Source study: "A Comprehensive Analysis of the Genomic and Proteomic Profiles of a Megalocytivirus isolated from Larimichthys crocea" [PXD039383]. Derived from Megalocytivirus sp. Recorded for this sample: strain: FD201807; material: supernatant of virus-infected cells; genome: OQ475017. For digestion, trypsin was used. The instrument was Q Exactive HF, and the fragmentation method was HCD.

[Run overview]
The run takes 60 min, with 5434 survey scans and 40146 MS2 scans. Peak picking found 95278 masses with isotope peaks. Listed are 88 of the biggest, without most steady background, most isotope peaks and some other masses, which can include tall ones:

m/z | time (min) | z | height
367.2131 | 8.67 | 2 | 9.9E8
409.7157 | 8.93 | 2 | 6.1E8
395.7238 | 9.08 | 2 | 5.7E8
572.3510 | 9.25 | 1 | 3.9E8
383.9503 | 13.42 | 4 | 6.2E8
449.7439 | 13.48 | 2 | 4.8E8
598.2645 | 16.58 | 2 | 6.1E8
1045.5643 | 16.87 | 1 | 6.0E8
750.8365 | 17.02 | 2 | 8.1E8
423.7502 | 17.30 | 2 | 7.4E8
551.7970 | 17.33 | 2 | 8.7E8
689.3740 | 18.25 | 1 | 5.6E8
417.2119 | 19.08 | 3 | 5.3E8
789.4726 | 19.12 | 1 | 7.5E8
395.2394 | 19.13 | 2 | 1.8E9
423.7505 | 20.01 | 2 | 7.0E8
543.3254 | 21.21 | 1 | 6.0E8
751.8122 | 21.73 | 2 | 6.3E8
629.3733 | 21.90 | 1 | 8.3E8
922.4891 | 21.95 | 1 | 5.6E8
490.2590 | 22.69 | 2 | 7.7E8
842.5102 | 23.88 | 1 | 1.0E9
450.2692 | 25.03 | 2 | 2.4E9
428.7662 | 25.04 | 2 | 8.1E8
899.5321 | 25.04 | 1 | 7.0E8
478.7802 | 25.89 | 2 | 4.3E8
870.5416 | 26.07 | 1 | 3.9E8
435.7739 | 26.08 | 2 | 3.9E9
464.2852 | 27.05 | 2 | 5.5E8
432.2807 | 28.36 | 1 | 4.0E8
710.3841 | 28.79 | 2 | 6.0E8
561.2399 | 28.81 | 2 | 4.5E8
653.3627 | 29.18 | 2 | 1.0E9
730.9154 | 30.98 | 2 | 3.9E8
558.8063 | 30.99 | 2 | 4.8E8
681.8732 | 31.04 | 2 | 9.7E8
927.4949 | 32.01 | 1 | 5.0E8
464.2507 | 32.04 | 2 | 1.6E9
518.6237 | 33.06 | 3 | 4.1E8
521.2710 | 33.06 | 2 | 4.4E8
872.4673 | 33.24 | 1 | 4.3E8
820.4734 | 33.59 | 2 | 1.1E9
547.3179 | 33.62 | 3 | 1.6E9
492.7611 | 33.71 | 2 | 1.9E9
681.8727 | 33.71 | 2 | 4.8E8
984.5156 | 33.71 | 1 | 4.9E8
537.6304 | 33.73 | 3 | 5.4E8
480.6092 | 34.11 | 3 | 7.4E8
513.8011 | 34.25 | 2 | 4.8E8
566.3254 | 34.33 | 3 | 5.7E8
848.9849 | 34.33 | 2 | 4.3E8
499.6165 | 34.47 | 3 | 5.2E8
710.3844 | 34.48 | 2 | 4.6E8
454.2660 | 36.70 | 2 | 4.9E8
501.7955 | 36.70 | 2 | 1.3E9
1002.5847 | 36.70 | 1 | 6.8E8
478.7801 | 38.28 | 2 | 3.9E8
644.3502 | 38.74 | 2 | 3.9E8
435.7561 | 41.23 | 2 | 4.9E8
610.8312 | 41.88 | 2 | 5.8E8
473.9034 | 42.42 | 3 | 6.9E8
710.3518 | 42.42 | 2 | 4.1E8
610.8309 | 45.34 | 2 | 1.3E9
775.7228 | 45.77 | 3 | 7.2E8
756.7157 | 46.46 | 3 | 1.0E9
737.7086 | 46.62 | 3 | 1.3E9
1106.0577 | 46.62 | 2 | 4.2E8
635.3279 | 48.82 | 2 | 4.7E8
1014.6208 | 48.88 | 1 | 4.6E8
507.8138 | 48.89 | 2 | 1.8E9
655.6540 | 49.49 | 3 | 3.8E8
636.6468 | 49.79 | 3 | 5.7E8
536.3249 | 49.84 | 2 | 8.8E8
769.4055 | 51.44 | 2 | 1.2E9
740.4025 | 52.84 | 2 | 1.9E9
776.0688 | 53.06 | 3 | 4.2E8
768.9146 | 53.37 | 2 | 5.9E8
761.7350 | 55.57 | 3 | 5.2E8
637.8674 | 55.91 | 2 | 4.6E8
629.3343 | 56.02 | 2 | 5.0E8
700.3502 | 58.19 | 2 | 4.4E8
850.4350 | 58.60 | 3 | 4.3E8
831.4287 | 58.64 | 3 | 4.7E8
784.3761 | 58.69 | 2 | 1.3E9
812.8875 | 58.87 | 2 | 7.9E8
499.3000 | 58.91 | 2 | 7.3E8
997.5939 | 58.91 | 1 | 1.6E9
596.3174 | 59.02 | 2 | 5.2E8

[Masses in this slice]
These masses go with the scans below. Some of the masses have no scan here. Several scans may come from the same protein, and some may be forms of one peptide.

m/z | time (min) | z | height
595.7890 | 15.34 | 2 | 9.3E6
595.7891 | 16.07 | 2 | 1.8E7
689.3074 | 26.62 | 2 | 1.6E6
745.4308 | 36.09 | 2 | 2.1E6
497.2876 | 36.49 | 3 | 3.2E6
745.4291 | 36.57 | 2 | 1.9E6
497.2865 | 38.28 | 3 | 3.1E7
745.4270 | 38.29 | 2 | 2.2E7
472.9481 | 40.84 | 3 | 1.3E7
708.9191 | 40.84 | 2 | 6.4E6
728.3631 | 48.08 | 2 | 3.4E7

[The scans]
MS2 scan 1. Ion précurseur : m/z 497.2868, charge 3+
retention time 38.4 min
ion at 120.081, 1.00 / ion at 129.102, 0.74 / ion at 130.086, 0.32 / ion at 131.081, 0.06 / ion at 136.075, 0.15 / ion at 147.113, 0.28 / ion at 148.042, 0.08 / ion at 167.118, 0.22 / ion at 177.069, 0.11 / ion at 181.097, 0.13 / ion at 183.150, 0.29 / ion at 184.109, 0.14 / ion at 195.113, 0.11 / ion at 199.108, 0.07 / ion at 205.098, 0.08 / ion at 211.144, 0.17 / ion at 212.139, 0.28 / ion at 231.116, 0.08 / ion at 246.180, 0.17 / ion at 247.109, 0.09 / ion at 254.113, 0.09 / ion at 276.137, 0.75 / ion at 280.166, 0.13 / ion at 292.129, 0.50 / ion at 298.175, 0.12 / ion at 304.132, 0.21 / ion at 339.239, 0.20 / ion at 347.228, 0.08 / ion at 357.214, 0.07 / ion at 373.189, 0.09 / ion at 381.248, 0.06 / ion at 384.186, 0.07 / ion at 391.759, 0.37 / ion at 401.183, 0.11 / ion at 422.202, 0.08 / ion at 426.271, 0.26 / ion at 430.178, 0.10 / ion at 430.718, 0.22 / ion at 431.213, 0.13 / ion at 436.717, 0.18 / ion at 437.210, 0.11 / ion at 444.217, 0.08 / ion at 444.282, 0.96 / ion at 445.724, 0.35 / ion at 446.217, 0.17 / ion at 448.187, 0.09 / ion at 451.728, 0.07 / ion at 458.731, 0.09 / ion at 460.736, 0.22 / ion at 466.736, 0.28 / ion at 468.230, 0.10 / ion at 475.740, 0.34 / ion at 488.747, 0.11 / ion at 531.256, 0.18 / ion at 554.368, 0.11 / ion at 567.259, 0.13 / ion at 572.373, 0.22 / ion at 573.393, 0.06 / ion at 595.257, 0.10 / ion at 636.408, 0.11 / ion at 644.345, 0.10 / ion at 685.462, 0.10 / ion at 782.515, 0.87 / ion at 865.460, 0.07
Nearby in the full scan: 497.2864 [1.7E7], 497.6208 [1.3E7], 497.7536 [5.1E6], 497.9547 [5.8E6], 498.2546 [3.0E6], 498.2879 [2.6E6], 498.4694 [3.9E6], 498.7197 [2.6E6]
Match: [+57.0215]-M[+15.9949]VSGFIPLKPTVK
Conf.: 0.70
Not ruled out: something unlisted - 0.30
Labelled peaks: 120.081 = Imm-F; 129.102 = y1-H2O; 130.086 = y1-NH3; 147.113 = y1; 177.069 = a1; 181.097 = internal-PT-H2O; 183.150 = internal-IP-CO; 199.108 = internal-PT; 205.098 = internal-GF; 211.144 = internal-IP; 246.180 = y2; 276.137 = a2; 280.166 = internal-PTV-H2O; 292.129 = internal-SGF; 298.175 = internal-PTV; 304.132 = b2; 339.239 = internal-PLK; 347.228 = y3; 384.186 = b4-CH4SO; 391.759 = y7^2; 426.271 = y4-H2O; 430.178 = b4-H2O; 444.282 = y4; 448.187 = b4; 531.256 = b5-CH4SO; 554.368 = y5-H2O; 567.259 = a5; 572.373 = y5; 595.257 = b5; 636.408 = internal-PLKPTV; 644.345 = b6-CH4SO; 685.462 = y6; 782.515 = y7

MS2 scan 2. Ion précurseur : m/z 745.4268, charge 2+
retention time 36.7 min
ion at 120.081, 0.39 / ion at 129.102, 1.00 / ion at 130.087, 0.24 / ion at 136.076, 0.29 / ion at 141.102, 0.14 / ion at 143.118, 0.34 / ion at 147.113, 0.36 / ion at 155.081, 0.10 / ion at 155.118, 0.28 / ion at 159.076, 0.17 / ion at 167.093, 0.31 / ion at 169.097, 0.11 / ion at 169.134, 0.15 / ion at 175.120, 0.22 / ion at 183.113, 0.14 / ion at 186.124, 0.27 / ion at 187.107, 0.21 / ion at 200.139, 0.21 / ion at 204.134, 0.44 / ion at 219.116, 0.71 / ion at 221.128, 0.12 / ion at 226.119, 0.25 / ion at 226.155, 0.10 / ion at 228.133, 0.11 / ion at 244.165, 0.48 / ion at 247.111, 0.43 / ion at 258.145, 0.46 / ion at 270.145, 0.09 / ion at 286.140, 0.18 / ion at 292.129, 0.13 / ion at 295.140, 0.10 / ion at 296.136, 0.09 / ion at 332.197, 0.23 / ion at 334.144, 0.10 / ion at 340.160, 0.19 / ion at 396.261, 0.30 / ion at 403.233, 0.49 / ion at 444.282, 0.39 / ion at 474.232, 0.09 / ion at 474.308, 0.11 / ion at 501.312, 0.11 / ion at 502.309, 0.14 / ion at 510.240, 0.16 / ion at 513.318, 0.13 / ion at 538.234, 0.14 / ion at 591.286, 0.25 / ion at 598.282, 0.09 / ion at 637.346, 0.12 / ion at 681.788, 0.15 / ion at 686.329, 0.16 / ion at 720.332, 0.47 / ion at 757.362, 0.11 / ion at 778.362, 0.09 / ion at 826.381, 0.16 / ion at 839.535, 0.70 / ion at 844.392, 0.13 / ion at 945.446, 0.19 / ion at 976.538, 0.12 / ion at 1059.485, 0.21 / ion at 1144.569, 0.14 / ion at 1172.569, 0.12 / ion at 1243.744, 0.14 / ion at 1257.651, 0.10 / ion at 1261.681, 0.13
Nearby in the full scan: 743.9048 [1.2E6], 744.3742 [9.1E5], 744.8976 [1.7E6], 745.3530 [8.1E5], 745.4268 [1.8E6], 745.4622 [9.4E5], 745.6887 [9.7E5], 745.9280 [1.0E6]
Match: M[+15.9949]VSGFIPLK[+57.0215]PTVK
Conf.: 0.70
Not ruled out: something unlisted - 0.30
Labelled peaks: 120.081 = Imm-F; 129.102 = y1-H2O; 130.087 = y1-NH3; 147.113 = y1; 183.113 = b2-CH4SO; 219.116 = a2; 247.111 = b2; 270.145 = b3-CH4SO; 292.129 = internal-SGF; 334.144 = b3; 396.261 = internal-PLK[+57.0215]; 444.282 = y4; 474.232 = b5-CH4SO; 510.240 = a5; 538.234 = b5; 839.535 = y7; 1243.744 = y11

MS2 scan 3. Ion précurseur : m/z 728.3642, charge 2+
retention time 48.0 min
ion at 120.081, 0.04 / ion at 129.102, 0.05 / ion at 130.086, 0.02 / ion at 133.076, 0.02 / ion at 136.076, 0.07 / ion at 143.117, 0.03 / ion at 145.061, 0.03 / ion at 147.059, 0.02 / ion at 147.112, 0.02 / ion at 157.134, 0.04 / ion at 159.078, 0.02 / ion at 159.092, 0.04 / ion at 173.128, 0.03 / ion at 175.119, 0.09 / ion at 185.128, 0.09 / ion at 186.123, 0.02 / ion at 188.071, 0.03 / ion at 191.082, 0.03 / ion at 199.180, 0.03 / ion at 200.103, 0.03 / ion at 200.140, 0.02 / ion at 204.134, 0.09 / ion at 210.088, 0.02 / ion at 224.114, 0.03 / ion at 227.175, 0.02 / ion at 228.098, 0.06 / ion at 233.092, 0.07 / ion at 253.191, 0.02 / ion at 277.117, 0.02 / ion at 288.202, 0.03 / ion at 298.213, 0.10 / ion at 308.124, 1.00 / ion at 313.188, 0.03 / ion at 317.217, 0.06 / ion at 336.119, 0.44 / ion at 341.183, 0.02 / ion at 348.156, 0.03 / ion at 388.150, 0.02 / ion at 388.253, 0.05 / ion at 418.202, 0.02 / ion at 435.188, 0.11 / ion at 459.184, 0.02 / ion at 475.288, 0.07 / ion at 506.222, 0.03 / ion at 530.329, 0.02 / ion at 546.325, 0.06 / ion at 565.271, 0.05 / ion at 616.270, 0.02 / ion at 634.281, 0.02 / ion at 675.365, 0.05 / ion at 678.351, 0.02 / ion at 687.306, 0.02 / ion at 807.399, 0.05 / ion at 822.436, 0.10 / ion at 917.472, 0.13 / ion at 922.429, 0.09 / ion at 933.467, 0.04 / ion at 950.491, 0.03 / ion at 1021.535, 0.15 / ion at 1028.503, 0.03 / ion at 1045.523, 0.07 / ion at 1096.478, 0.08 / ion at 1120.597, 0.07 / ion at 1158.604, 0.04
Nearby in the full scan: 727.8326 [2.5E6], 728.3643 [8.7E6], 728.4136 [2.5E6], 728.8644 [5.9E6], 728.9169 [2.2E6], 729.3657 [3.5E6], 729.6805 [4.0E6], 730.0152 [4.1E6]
Match: D[+57.0215]YVAQFEASALGK
Conf.: 0.40
Not ruled out: [+57.0215]-DYVAQFEASALGK - 0.35; something unlisted - 0.25
Labelled peaks, taking the likeliest candidate: 120.081 = Imm-F; 129.102 = y1-H2O; 130.086 = y1-NH3; 136.076 = Imm-Y; 145.061 = a1; 147.112 = y1; 157.134 = internal-AL-CO; 159.078 = internal-AS; 185.128 = internal-AL; 186.123 = y2-H2O; 200.103 = internal-AQ; 204.134 = y2; 277.117 = internal-FE; 308.124 = a2; 317.217 = y3; 336.119 = b2; 348.156 = internal-FEA; 388.253 = y4; 435.188 = b3; 475.288 = y5; 506.222 = b4; 546.325 = y6; 616.270 = b5-H2O; 634.281 = b5; 675.365 = y7; 822.436 = y8; 933.467 = y9-NH3; 950.491 = y9; 1021.535 = y10; 1120.597 = y11

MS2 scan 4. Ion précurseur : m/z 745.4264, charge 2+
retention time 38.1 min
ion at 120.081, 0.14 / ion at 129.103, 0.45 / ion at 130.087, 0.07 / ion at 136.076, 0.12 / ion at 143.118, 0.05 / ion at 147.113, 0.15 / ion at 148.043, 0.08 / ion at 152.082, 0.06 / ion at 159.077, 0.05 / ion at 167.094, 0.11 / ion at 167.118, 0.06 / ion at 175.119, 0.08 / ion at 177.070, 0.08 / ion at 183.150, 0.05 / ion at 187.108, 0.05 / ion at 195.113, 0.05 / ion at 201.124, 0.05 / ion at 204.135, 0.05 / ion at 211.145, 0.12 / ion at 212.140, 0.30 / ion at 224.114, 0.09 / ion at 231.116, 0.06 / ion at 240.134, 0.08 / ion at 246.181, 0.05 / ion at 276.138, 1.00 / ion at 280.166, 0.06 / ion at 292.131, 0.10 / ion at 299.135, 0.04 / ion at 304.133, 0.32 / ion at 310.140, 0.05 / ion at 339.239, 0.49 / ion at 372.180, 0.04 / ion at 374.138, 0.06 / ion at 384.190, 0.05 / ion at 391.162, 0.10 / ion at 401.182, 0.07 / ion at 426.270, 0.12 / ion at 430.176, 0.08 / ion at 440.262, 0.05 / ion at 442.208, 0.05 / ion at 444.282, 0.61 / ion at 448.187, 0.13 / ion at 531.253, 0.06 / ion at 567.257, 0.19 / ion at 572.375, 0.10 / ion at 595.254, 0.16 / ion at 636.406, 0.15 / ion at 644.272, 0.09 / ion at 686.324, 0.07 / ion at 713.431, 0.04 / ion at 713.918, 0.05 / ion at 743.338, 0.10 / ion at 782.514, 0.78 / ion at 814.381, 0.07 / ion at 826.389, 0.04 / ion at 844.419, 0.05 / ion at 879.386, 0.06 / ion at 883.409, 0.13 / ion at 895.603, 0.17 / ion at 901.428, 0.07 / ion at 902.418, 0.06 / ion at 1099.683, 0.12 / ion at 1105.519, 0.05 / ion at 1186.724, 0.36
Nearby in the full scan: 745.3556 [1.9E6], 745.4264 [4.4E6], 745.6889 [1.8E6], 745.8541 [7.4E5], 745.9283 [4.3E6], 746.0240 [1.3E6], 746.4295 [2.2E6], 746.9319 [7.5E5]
Match: [+57.0215]-M[+15.9949]VSGFIPLKPTVK
Conf.: 0.70
Not ruled out: something unlisted - 0.30
Labelled peaks: 120.081 = Imm-F; 129.103 = y1-H2O; 130.087 = y1-NH3; 147.113 = y1; 177.070 = a1; 183.150 = internal-IP-CO; 187.108 = internal-VS; 201.124 = internal-TV; 211.145 = internal-IP; 240.134 = b2-CH4SO; 246.181 = y2; 276.138 = a2; 292.131 = internal-SGF; 304.133 = b2; 339.239 = internal-PLK; 384.190 = b4-CH4SO; 391.162 = b3; 426.270 = y4-H2O; 430.176 = b4-H2O; 444.282 = y4; 448.187 = b4; 531.253 = b5-CH4SO; 567.257 = a5; 572.375 = y5; 595.254 = b5; 636.406 = internal-PLKPTV; 713.431 = precursor-CH4SO^2; 782.514 = y7; 895.603 = y8; 1099.683 = y10; 1186.724 = y11

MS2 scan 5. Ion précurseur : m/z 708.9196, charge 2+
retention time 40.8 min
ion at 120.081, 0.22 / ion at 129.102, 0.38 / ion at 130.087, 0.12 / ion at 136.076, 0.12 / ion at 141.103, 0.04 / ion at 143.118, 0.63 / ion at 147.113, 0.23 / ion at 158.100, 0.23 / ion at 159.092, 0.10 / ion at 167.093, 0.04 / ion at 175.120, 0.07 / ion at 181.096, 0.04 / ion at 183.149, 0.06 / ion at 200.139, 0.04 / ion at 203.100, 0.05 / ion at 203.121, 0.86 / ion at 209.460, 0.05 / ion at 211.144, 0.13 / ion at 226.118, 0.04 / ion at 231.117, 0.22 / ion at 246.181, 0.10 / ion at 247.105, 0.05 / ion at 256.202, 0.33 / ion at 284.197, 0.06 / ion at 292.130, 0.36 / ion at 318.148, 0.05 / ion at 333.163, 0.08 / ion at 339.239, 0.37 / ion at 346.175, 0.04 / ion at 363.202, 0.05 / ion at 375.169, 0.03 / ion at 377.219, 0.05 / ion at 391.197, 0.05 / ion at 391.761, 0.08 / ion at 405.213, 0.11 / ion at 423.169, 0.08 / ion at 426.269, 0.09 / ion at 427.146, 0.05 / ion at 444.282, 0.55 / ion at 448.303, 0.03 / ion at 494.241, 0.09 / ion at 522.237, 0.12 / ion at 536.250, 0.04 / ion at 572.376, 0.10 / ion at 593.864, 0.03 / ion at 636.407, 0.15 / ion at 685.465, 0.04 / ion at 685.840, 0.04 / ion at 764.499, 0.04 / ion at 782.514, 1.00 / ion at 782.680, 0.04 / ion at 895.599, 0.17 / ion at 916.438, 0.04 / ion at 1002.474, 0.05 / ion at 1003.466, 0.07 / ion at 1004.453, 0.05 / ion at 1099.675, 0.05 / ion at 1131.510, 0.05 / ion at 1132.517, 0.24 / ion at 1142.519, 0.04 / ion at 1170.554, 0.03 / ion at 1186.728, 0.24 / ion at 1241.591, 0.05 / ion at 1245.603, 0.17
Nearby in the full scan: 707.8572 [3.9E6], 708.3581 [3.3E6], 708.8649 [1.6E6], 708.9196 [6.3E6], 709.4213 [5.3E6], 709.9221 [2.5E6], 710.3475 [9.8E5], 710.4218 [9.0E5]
Match: MVSGFIPLKPTVK
Conf.: 0.99
Labelled peaks: 120.081 = Imm-F; 129.102 = y1-H2O; 130.087 = y1-NH3; 147.113 = y1; 183.149 = internal-IP-CO; 203.121 = a2; 211.144 = internal-IP; 231.117 = b2; 246.181 = y2; 292.130 = internal-SGF; 318.148 = b3; 339.239 = internal-PLK; 375.169 = b4; 391.197 = internal-VSGF; 391.761 = y7^2; 405.213 = internal-SGFI; 426.269 = y4-H2O; 444.282 = y4; 448.303 = y8^2; 494.241 = a5; 522.237 = b5; 572.376 = y5; 593.864 = y11^2; 636.407 = internal-PLKPTV; 685.465 = y6; 764.499 = y7-H2O; 782.514 = y7; 895.599 = y8; 1186.728 = y11

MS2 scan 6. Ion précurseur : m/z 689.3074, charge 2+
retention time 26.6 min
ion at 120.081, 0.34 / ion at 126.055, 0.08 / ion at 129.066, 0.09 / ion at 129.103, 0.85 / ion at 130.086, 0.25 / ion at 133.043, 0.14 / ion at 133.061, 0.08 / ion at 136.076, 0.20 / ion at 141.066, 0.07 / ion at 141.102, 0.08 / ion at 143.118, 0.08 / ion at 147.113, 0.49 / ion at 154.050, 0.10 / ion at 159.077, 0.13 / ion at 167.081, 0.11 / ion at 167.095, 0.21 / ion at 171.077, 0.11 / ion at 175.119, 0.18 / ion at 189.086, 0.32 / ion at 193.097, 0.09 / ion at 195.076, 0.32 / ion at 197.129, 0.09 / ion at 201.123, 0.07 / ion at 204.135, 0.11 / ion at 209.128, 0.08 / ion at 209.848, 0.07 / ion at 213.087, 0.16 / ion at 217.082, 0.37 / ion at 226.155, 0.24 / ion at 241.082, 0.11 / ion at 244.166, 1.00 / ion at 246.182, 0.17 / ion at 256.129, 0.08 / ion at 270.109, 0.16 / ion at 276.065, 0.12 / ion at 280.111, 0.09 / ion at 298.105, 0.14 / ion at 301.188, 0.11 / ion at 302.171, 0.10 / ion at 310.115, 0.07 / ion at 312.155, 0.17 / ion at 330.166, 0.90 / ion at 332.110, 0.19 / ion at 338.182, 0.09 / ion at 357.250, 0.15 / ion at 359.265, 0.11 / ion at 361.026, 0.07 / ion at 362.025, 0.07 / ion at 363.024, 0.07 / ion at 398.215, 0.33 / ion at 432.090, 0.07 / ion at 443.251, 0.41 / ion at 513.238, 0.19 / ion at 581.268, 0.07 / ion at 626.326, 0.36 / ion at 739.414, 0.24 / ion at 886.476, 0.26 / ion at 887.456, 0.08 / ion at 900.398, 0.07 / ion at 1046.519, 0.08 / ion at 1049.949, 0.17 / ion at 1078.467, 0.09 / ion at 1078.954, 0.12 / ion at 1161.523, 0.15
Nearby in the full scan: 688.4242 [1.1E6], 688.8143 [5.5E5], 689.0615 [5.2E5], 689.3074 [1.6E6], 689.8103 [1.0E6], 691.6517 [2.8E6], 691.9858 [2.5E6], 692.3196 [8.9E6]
Match: SEDC[+57.0215]FILDH[+57.0215]GK
Conf.: 0.75
Not ruled out: something unlisted - 0.25
Labelled peaks: 120.081 = Imm-F; 129.103 = y1-H2O; 130.086 = y1-NH3; 133.043 = Imm-C(cam); 147.113 = y1; 189.086 = a2; 204.135 = y2; 217.082 = b2; 332.110 = b3; 398.215 = y3; 513.238 = y4; 581.268 = y9^2; 626.326 = y5; 739.414 = y6; 886.476 = y7; 1046.519 = y8; 1161.523 = y9

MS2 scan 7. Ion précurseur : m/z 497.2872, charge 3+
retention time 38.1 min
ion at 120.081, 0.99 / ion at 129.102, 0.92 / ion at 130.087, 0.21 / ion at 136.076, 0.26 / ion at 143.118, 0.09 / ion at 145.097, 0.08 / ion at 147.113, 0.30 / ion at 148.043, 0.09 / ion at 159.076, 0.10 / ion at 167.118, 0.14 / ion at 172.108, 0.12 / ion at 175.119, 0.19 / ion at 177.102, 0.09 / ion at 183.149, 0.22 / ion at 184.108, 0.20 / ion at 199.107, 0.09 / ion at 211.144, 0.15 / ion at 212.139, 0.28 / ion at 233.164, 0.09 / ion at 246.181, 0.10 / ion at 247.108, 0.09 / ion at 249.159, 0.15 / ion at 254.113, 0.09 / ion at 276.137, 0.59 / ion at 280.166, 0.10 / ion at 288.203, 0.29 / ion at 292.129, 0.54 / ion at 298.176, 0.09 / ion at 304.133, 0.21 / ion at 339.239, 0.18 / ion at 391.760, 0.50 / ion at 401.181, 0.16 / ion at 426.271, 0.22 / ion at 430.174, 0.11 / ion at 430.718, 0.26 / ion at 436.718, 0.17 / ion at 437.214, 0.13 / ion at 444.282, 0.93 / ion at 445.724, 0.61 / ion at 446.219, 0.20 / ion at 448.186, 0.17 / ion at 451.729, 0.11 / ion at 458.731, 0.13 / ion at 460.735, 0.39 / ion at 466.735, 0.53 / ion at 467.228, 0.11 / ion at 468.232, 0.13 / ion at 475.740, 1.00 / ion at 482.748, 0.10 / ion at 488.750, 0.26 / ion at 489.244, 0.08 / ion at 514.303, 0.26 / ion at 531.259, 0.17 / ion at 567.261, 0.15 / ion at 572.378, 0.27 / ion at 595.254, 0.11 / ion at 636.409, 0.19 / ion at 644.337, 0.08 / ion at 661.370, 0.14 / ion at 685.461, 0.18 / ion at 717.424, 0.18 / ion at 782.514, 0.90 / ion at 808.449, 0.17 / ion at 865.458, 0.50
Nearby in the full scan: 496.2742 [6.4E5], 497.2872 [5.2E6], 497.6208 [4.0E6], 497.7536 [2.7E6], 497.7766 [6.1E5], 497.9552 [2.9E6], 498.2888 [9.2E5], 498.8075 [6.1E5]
Relative to scan 5, the neutral mass is about 73.02 Da heavier. Shared peaks include that scan's y1, y2, y4, y5, y6, y7 and y7^2. Shifted by that mass: scan 5's b2 to 304.133, b4 to 448.186, b5 to 595.254.
Match: [+57.0215]-M[+15.9949]VSGFIPLKPTVK
Conf.: 0.70
Not ruled out: something unlisted - 0.30
Labelled peaks: 120.081 = Imm-F; 129.102 = y1-H2O; 130.087 = y1-NH3; 147.113 = y1; 246.181 = y2; 276.137 = a2; 280.166 = internal-PTV-H2O; 292.129 = internal-SGF; 298.176 = internal-PTV; 304.133 = b2; 339.239 = internal-PLK; 391.760 = y7^2; 426.271 = y4-H2O; 430.174 = b4-H2O; 444.282 = y4; 448.186 = b4; 531.259 = b5-CH4SO; 567.261 = a5; 572.378 = y5; 595.254 = b5; 636.409 = internal-PLKPTV; 644.337 = b6-CH4SO; 685.461 = y6; 782.514 = y7

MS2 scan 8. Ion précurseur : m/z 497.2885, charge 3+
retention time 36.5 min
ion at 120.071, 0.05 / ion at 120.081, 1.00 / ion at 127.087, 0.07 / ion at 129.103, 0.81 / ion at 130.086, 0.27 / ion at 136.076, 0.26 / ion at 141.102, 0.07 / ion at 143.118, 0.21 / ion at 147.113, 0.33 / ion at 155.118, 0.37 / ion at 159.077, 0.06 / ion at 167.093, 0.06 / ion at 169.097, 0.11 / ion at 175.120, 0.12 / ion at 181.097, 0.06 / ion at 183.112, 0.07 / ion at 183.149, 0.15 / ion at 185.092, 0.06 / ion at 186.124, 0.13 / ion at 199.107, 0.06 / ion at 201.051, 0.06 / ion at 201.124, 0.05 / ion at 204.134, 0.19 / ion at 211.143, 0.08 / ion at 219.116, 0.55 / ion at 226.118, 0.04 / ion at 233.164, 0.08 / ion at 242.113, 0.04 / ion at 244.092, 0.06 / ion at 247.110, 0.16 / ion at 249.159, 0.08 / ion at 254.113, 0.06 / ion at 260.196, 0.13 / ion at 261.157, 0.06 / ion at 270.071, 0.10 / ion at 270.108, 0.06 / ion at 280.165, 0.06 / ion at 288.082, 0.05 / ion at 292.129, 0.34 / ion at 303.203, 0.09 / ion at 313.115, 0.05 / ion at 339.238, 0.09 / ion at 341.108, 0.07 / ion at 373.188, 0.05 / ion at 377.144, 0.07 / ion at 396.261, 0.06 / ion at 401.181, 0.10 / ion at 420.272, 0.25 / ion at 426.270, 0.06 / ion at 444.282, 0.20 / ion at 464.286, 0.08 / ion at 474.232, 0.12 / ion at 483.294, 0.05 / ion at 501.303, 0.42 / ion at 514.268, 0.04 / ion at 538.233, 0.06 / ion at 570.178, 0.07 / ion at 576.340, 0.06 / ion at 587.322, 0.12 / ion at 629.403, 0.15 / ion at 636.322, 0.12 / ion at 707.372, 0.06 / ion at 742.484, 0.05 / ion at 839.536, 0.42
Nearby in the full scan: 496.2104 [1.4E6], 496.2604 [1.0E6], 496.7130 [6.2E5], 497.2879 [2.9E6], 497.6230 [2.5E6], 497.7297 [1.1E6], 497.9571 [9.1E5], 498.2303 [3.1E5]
Match: M[+15.9949]VSGFIPLK[+57.0215]PTVK
Conf.: 0.35
Not ruled out: something unlisted - 0.65
Labelled peaks: 120.081 = Imm-F; 129.103 = y1-H2O; 130.086 = y1-NH3; 147.113 = y1; 183.112 = b2-CH4SO; 219.116 = a2; 247.110 = b2; 292.129 = internal-SGF; 396.261 = internal-PLK[+57.0215]; 420.272 = y7^2; 426.270 = y4-H2O; 444.282 = y4; 483.294 = internal-K[+57.0215]PTV; 538.233 = b5; 587.322 = b6-CH4SO; 629.403 = y5; 742.484 = y6; 839.536 = y7

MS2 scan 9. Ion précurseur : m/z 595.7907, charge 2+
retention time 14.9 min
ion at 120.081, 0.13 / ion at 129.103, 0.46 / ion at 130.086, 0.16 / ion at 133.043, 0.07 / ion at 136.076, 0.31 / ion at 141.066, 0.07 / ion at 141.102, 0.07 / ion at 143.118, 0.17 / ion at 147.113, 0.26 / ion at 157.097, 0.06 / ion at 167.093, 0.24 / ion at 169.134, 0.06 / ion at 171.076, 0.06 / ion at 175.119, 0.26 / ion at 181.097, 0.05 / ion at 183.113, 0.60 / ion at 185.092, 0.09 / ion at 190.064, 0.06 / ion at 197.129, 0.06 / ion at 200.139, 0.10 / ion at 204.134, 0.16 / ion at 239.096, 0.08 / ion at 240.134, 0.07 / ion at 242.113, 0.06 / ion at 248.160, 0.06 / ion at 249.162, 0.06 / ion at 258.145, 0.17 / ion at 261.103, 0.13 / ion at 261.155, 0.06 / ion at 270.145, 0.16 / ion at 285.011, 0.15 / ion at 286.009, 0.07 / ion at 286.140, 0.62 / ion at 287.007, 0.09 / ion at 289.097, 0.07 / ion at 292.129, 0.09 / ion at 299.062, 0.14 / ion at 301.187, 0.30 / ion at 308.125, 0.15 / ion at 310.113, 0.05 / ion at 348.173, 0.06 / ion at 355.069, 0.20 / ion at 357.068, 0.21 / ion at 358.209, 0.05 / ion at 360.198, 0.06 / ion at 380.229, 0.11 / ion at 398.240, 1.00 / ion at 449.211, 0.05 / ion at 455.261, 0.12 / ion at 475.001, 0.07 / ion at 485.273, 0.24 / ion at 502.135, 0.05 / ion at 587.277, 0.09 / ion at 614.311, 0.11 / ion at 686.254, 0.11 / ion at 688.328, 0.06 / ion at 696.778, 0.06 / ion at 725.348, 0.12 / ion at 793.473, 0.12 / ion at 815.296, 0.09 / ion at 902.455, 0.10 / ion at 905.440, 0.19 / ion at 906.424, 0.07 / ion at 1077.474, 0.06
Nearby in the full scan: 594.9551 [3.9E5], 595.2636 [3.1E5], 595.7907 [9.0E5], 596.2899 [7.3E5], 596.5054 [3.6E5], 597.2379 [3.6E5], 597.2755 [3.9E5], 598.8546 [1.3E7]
Match: LD[+57.0215]YQESPPGK
Conf.: 0.60
Not ruled out: [+57.0215]-LDYQESPPGK - 0.30
Labelled peaks, taking the likeliest candidate: 129.103 = y1-H2O; 130.086 = y1-NH3; 136.076 = Imm-Y; 147.113 = y1; 157.097 = internal-SP-CO; 185.092 = internal-SP; 204.134 = y2; 258.145 = a2; 286.140 = b2; 292.129 = internal-YQ; 301.187 = y3; 380.229 = y4-H2O; 398.240 = y4; 485.273 = y5; 587.277 = precursor-NH3^2; 614.311 = y6; 725.348 = y7-NH3; 905.440 = y8; 1077.474 = y9

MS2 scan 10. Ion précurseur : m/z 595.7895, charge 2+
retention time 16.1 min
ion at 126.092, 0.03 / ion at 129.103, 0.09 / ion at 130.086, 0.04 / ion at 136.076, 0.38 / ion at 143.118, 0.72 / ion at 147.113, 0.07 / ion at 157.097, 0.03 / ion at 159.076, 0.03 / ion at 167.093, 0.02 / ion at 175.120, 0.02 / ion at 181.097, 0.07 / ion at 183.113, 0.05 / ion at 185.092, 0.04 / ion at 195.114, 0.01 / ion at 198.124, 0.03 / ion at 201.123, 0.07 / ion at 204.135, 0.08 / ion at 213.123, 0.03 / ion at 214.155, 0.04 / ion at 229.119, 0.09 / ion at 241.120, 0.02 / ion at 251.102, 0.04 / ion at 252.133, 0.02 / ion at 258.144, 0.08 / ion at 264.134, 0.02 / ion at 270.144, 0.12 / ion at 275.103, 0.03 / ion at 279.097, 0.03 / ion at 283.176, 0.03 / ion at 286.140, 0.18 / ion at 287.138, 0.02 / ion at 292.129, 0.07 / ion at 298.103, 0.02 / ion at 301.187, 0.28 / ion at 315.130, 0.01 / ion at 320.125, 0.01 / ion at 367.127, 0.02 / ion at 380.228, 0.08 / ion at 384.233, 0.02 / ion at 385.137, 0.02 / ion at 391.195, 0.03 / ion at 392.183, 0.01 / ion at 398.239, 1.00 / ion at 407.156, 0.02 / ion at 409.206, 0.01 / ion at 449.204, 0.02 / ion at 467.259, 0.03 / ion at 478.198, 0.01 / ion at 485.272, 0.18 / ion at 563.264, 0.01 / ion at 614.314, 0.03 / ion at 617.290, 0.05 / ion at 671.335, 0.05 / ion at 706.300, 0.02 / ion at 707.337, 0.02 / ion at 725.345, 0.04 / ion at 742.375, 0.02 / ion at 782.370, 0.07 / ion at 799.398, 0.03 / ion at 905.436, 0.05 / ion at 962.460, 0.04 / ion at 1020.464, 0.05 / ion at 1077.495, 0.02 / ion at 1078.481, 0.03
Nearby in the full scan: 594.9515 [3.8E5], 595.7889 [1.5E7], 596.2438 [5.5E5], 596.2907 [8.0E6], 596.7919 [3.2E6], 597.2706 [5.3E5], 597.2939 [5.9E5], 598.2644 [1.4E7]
Match: [+57.0215]-LDYQESPPGK
Conf.: 0.65
Not ruled out: LD[+57.0215]YQESPPGK - 0.05; something unlisted - 0.30
Labelled peaks, taking the likeliest candidate: 129.103 = y1-H2O; 130.086 = y1-NH3; 136.076 = Imm-Y; 143.118 = a1; 147.113 = y1; 157.097 = internal-SP-CO; 185.092 = internal-SP; 195.114 = internal-PP; 204.135 = y2; 251.102 = internal-DY-CO; 252.133 = internal-PPG; 258.144 = a2; 264.134 = internal-YQ-CO; 279.097 = internal-DY; 283.176 = y3-H2O; 286.140 = b2; 292.129 = internal-YQ; 301.187 = y3; 380.228 = y4-H2O; 398.239 = y4; 407.156 = internal-DYQ; 449.204 = b3; 467.259 = y5-H2O; 485.272 = y5; 614.314 = y6; 706.300 = b5; 725.345 = y7-NH3; 742.375 = y7; 905.436 = y8; 1020.464 = y9

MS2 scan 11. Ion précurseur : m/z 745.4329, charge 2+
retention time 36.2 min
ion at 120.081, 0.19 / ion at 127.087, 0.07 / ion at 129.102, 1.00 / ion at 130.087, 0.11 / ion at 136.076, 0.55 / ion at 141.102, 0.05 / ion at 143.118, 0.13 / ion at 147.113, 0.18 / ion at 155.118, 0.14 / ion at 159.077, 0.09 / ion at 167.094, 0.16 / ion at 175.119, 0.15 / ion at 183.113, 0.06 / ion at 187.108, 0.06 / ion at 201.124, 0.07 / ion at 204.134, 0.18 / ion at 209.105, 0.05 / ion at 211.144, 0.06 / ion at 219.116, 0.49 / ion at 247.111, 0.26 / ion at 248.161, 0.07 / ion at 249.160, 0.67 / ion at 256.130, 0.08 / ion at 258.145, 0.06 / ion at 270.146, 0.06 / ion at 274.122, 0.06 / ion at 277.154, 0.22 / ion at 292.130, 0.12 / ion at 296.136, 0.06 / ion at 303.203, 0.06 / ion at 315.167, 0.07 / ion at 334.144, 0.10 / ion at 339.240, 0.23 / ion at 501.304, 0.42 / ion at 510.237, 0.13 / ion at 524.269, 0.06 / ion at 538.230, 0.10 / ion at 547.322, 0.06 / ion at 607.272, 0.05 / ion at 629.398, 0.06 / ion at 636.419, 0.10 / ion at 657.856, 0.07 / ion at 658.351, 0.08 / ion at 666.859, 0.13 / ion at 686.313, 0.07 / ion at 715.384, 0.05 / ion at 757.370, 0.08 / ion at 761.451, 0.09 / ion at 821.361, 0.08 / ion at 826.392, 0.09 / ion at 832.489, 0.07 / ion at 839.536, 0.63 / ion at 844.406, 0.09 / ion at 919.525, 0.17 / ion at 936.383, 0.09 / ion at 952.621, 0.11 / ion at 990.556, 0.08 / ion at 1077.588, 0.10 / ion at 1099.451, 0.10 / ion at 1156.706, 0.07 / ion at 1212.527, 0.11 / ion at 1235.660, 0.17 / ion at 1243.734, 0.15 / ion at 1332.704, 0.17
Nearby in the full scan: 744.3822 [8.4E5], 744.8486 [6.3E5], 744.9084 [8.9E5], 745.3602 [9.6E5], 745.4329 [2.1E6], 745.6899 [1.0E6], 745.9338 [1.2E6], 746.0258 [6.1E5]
Match: unknown

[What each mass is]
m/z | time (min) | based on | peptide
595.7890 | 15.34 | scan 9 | LD[+57.0215]YQESPPGK (site uncertain)
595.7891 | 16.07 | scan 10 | [+57.0215]-LDYQESPPGK (uncertain)
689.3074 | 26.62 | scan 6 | SEDC[+57.0215]FILDH[+57.0215]GK (uncertain)
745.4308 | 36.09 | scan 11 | no label
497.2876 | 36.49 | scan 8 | M[+15.9949]VSGFIPLK[+57.0215]PTVK (only a guess)
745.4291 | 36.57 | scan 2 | M[+15.9949]VSGFIPLK[+57.0215]PTVK (uncertain)
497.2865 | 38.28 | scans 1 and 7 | [+57.0215]-M[+15.9949]VSGFIPLKPTVK (uncertain)
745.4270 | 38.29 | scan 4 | [+57.0215]-M[+15.9949]VSGFIPLKPTVK (uncertain)
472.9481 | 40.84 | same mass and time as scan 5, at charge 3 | MVSGFIPLKPTVK
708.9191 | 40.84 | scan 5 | MVSGFIPLKPTVK
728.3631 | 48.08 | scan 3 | D[+57.0215]YVAQFEASALGK (only a guess)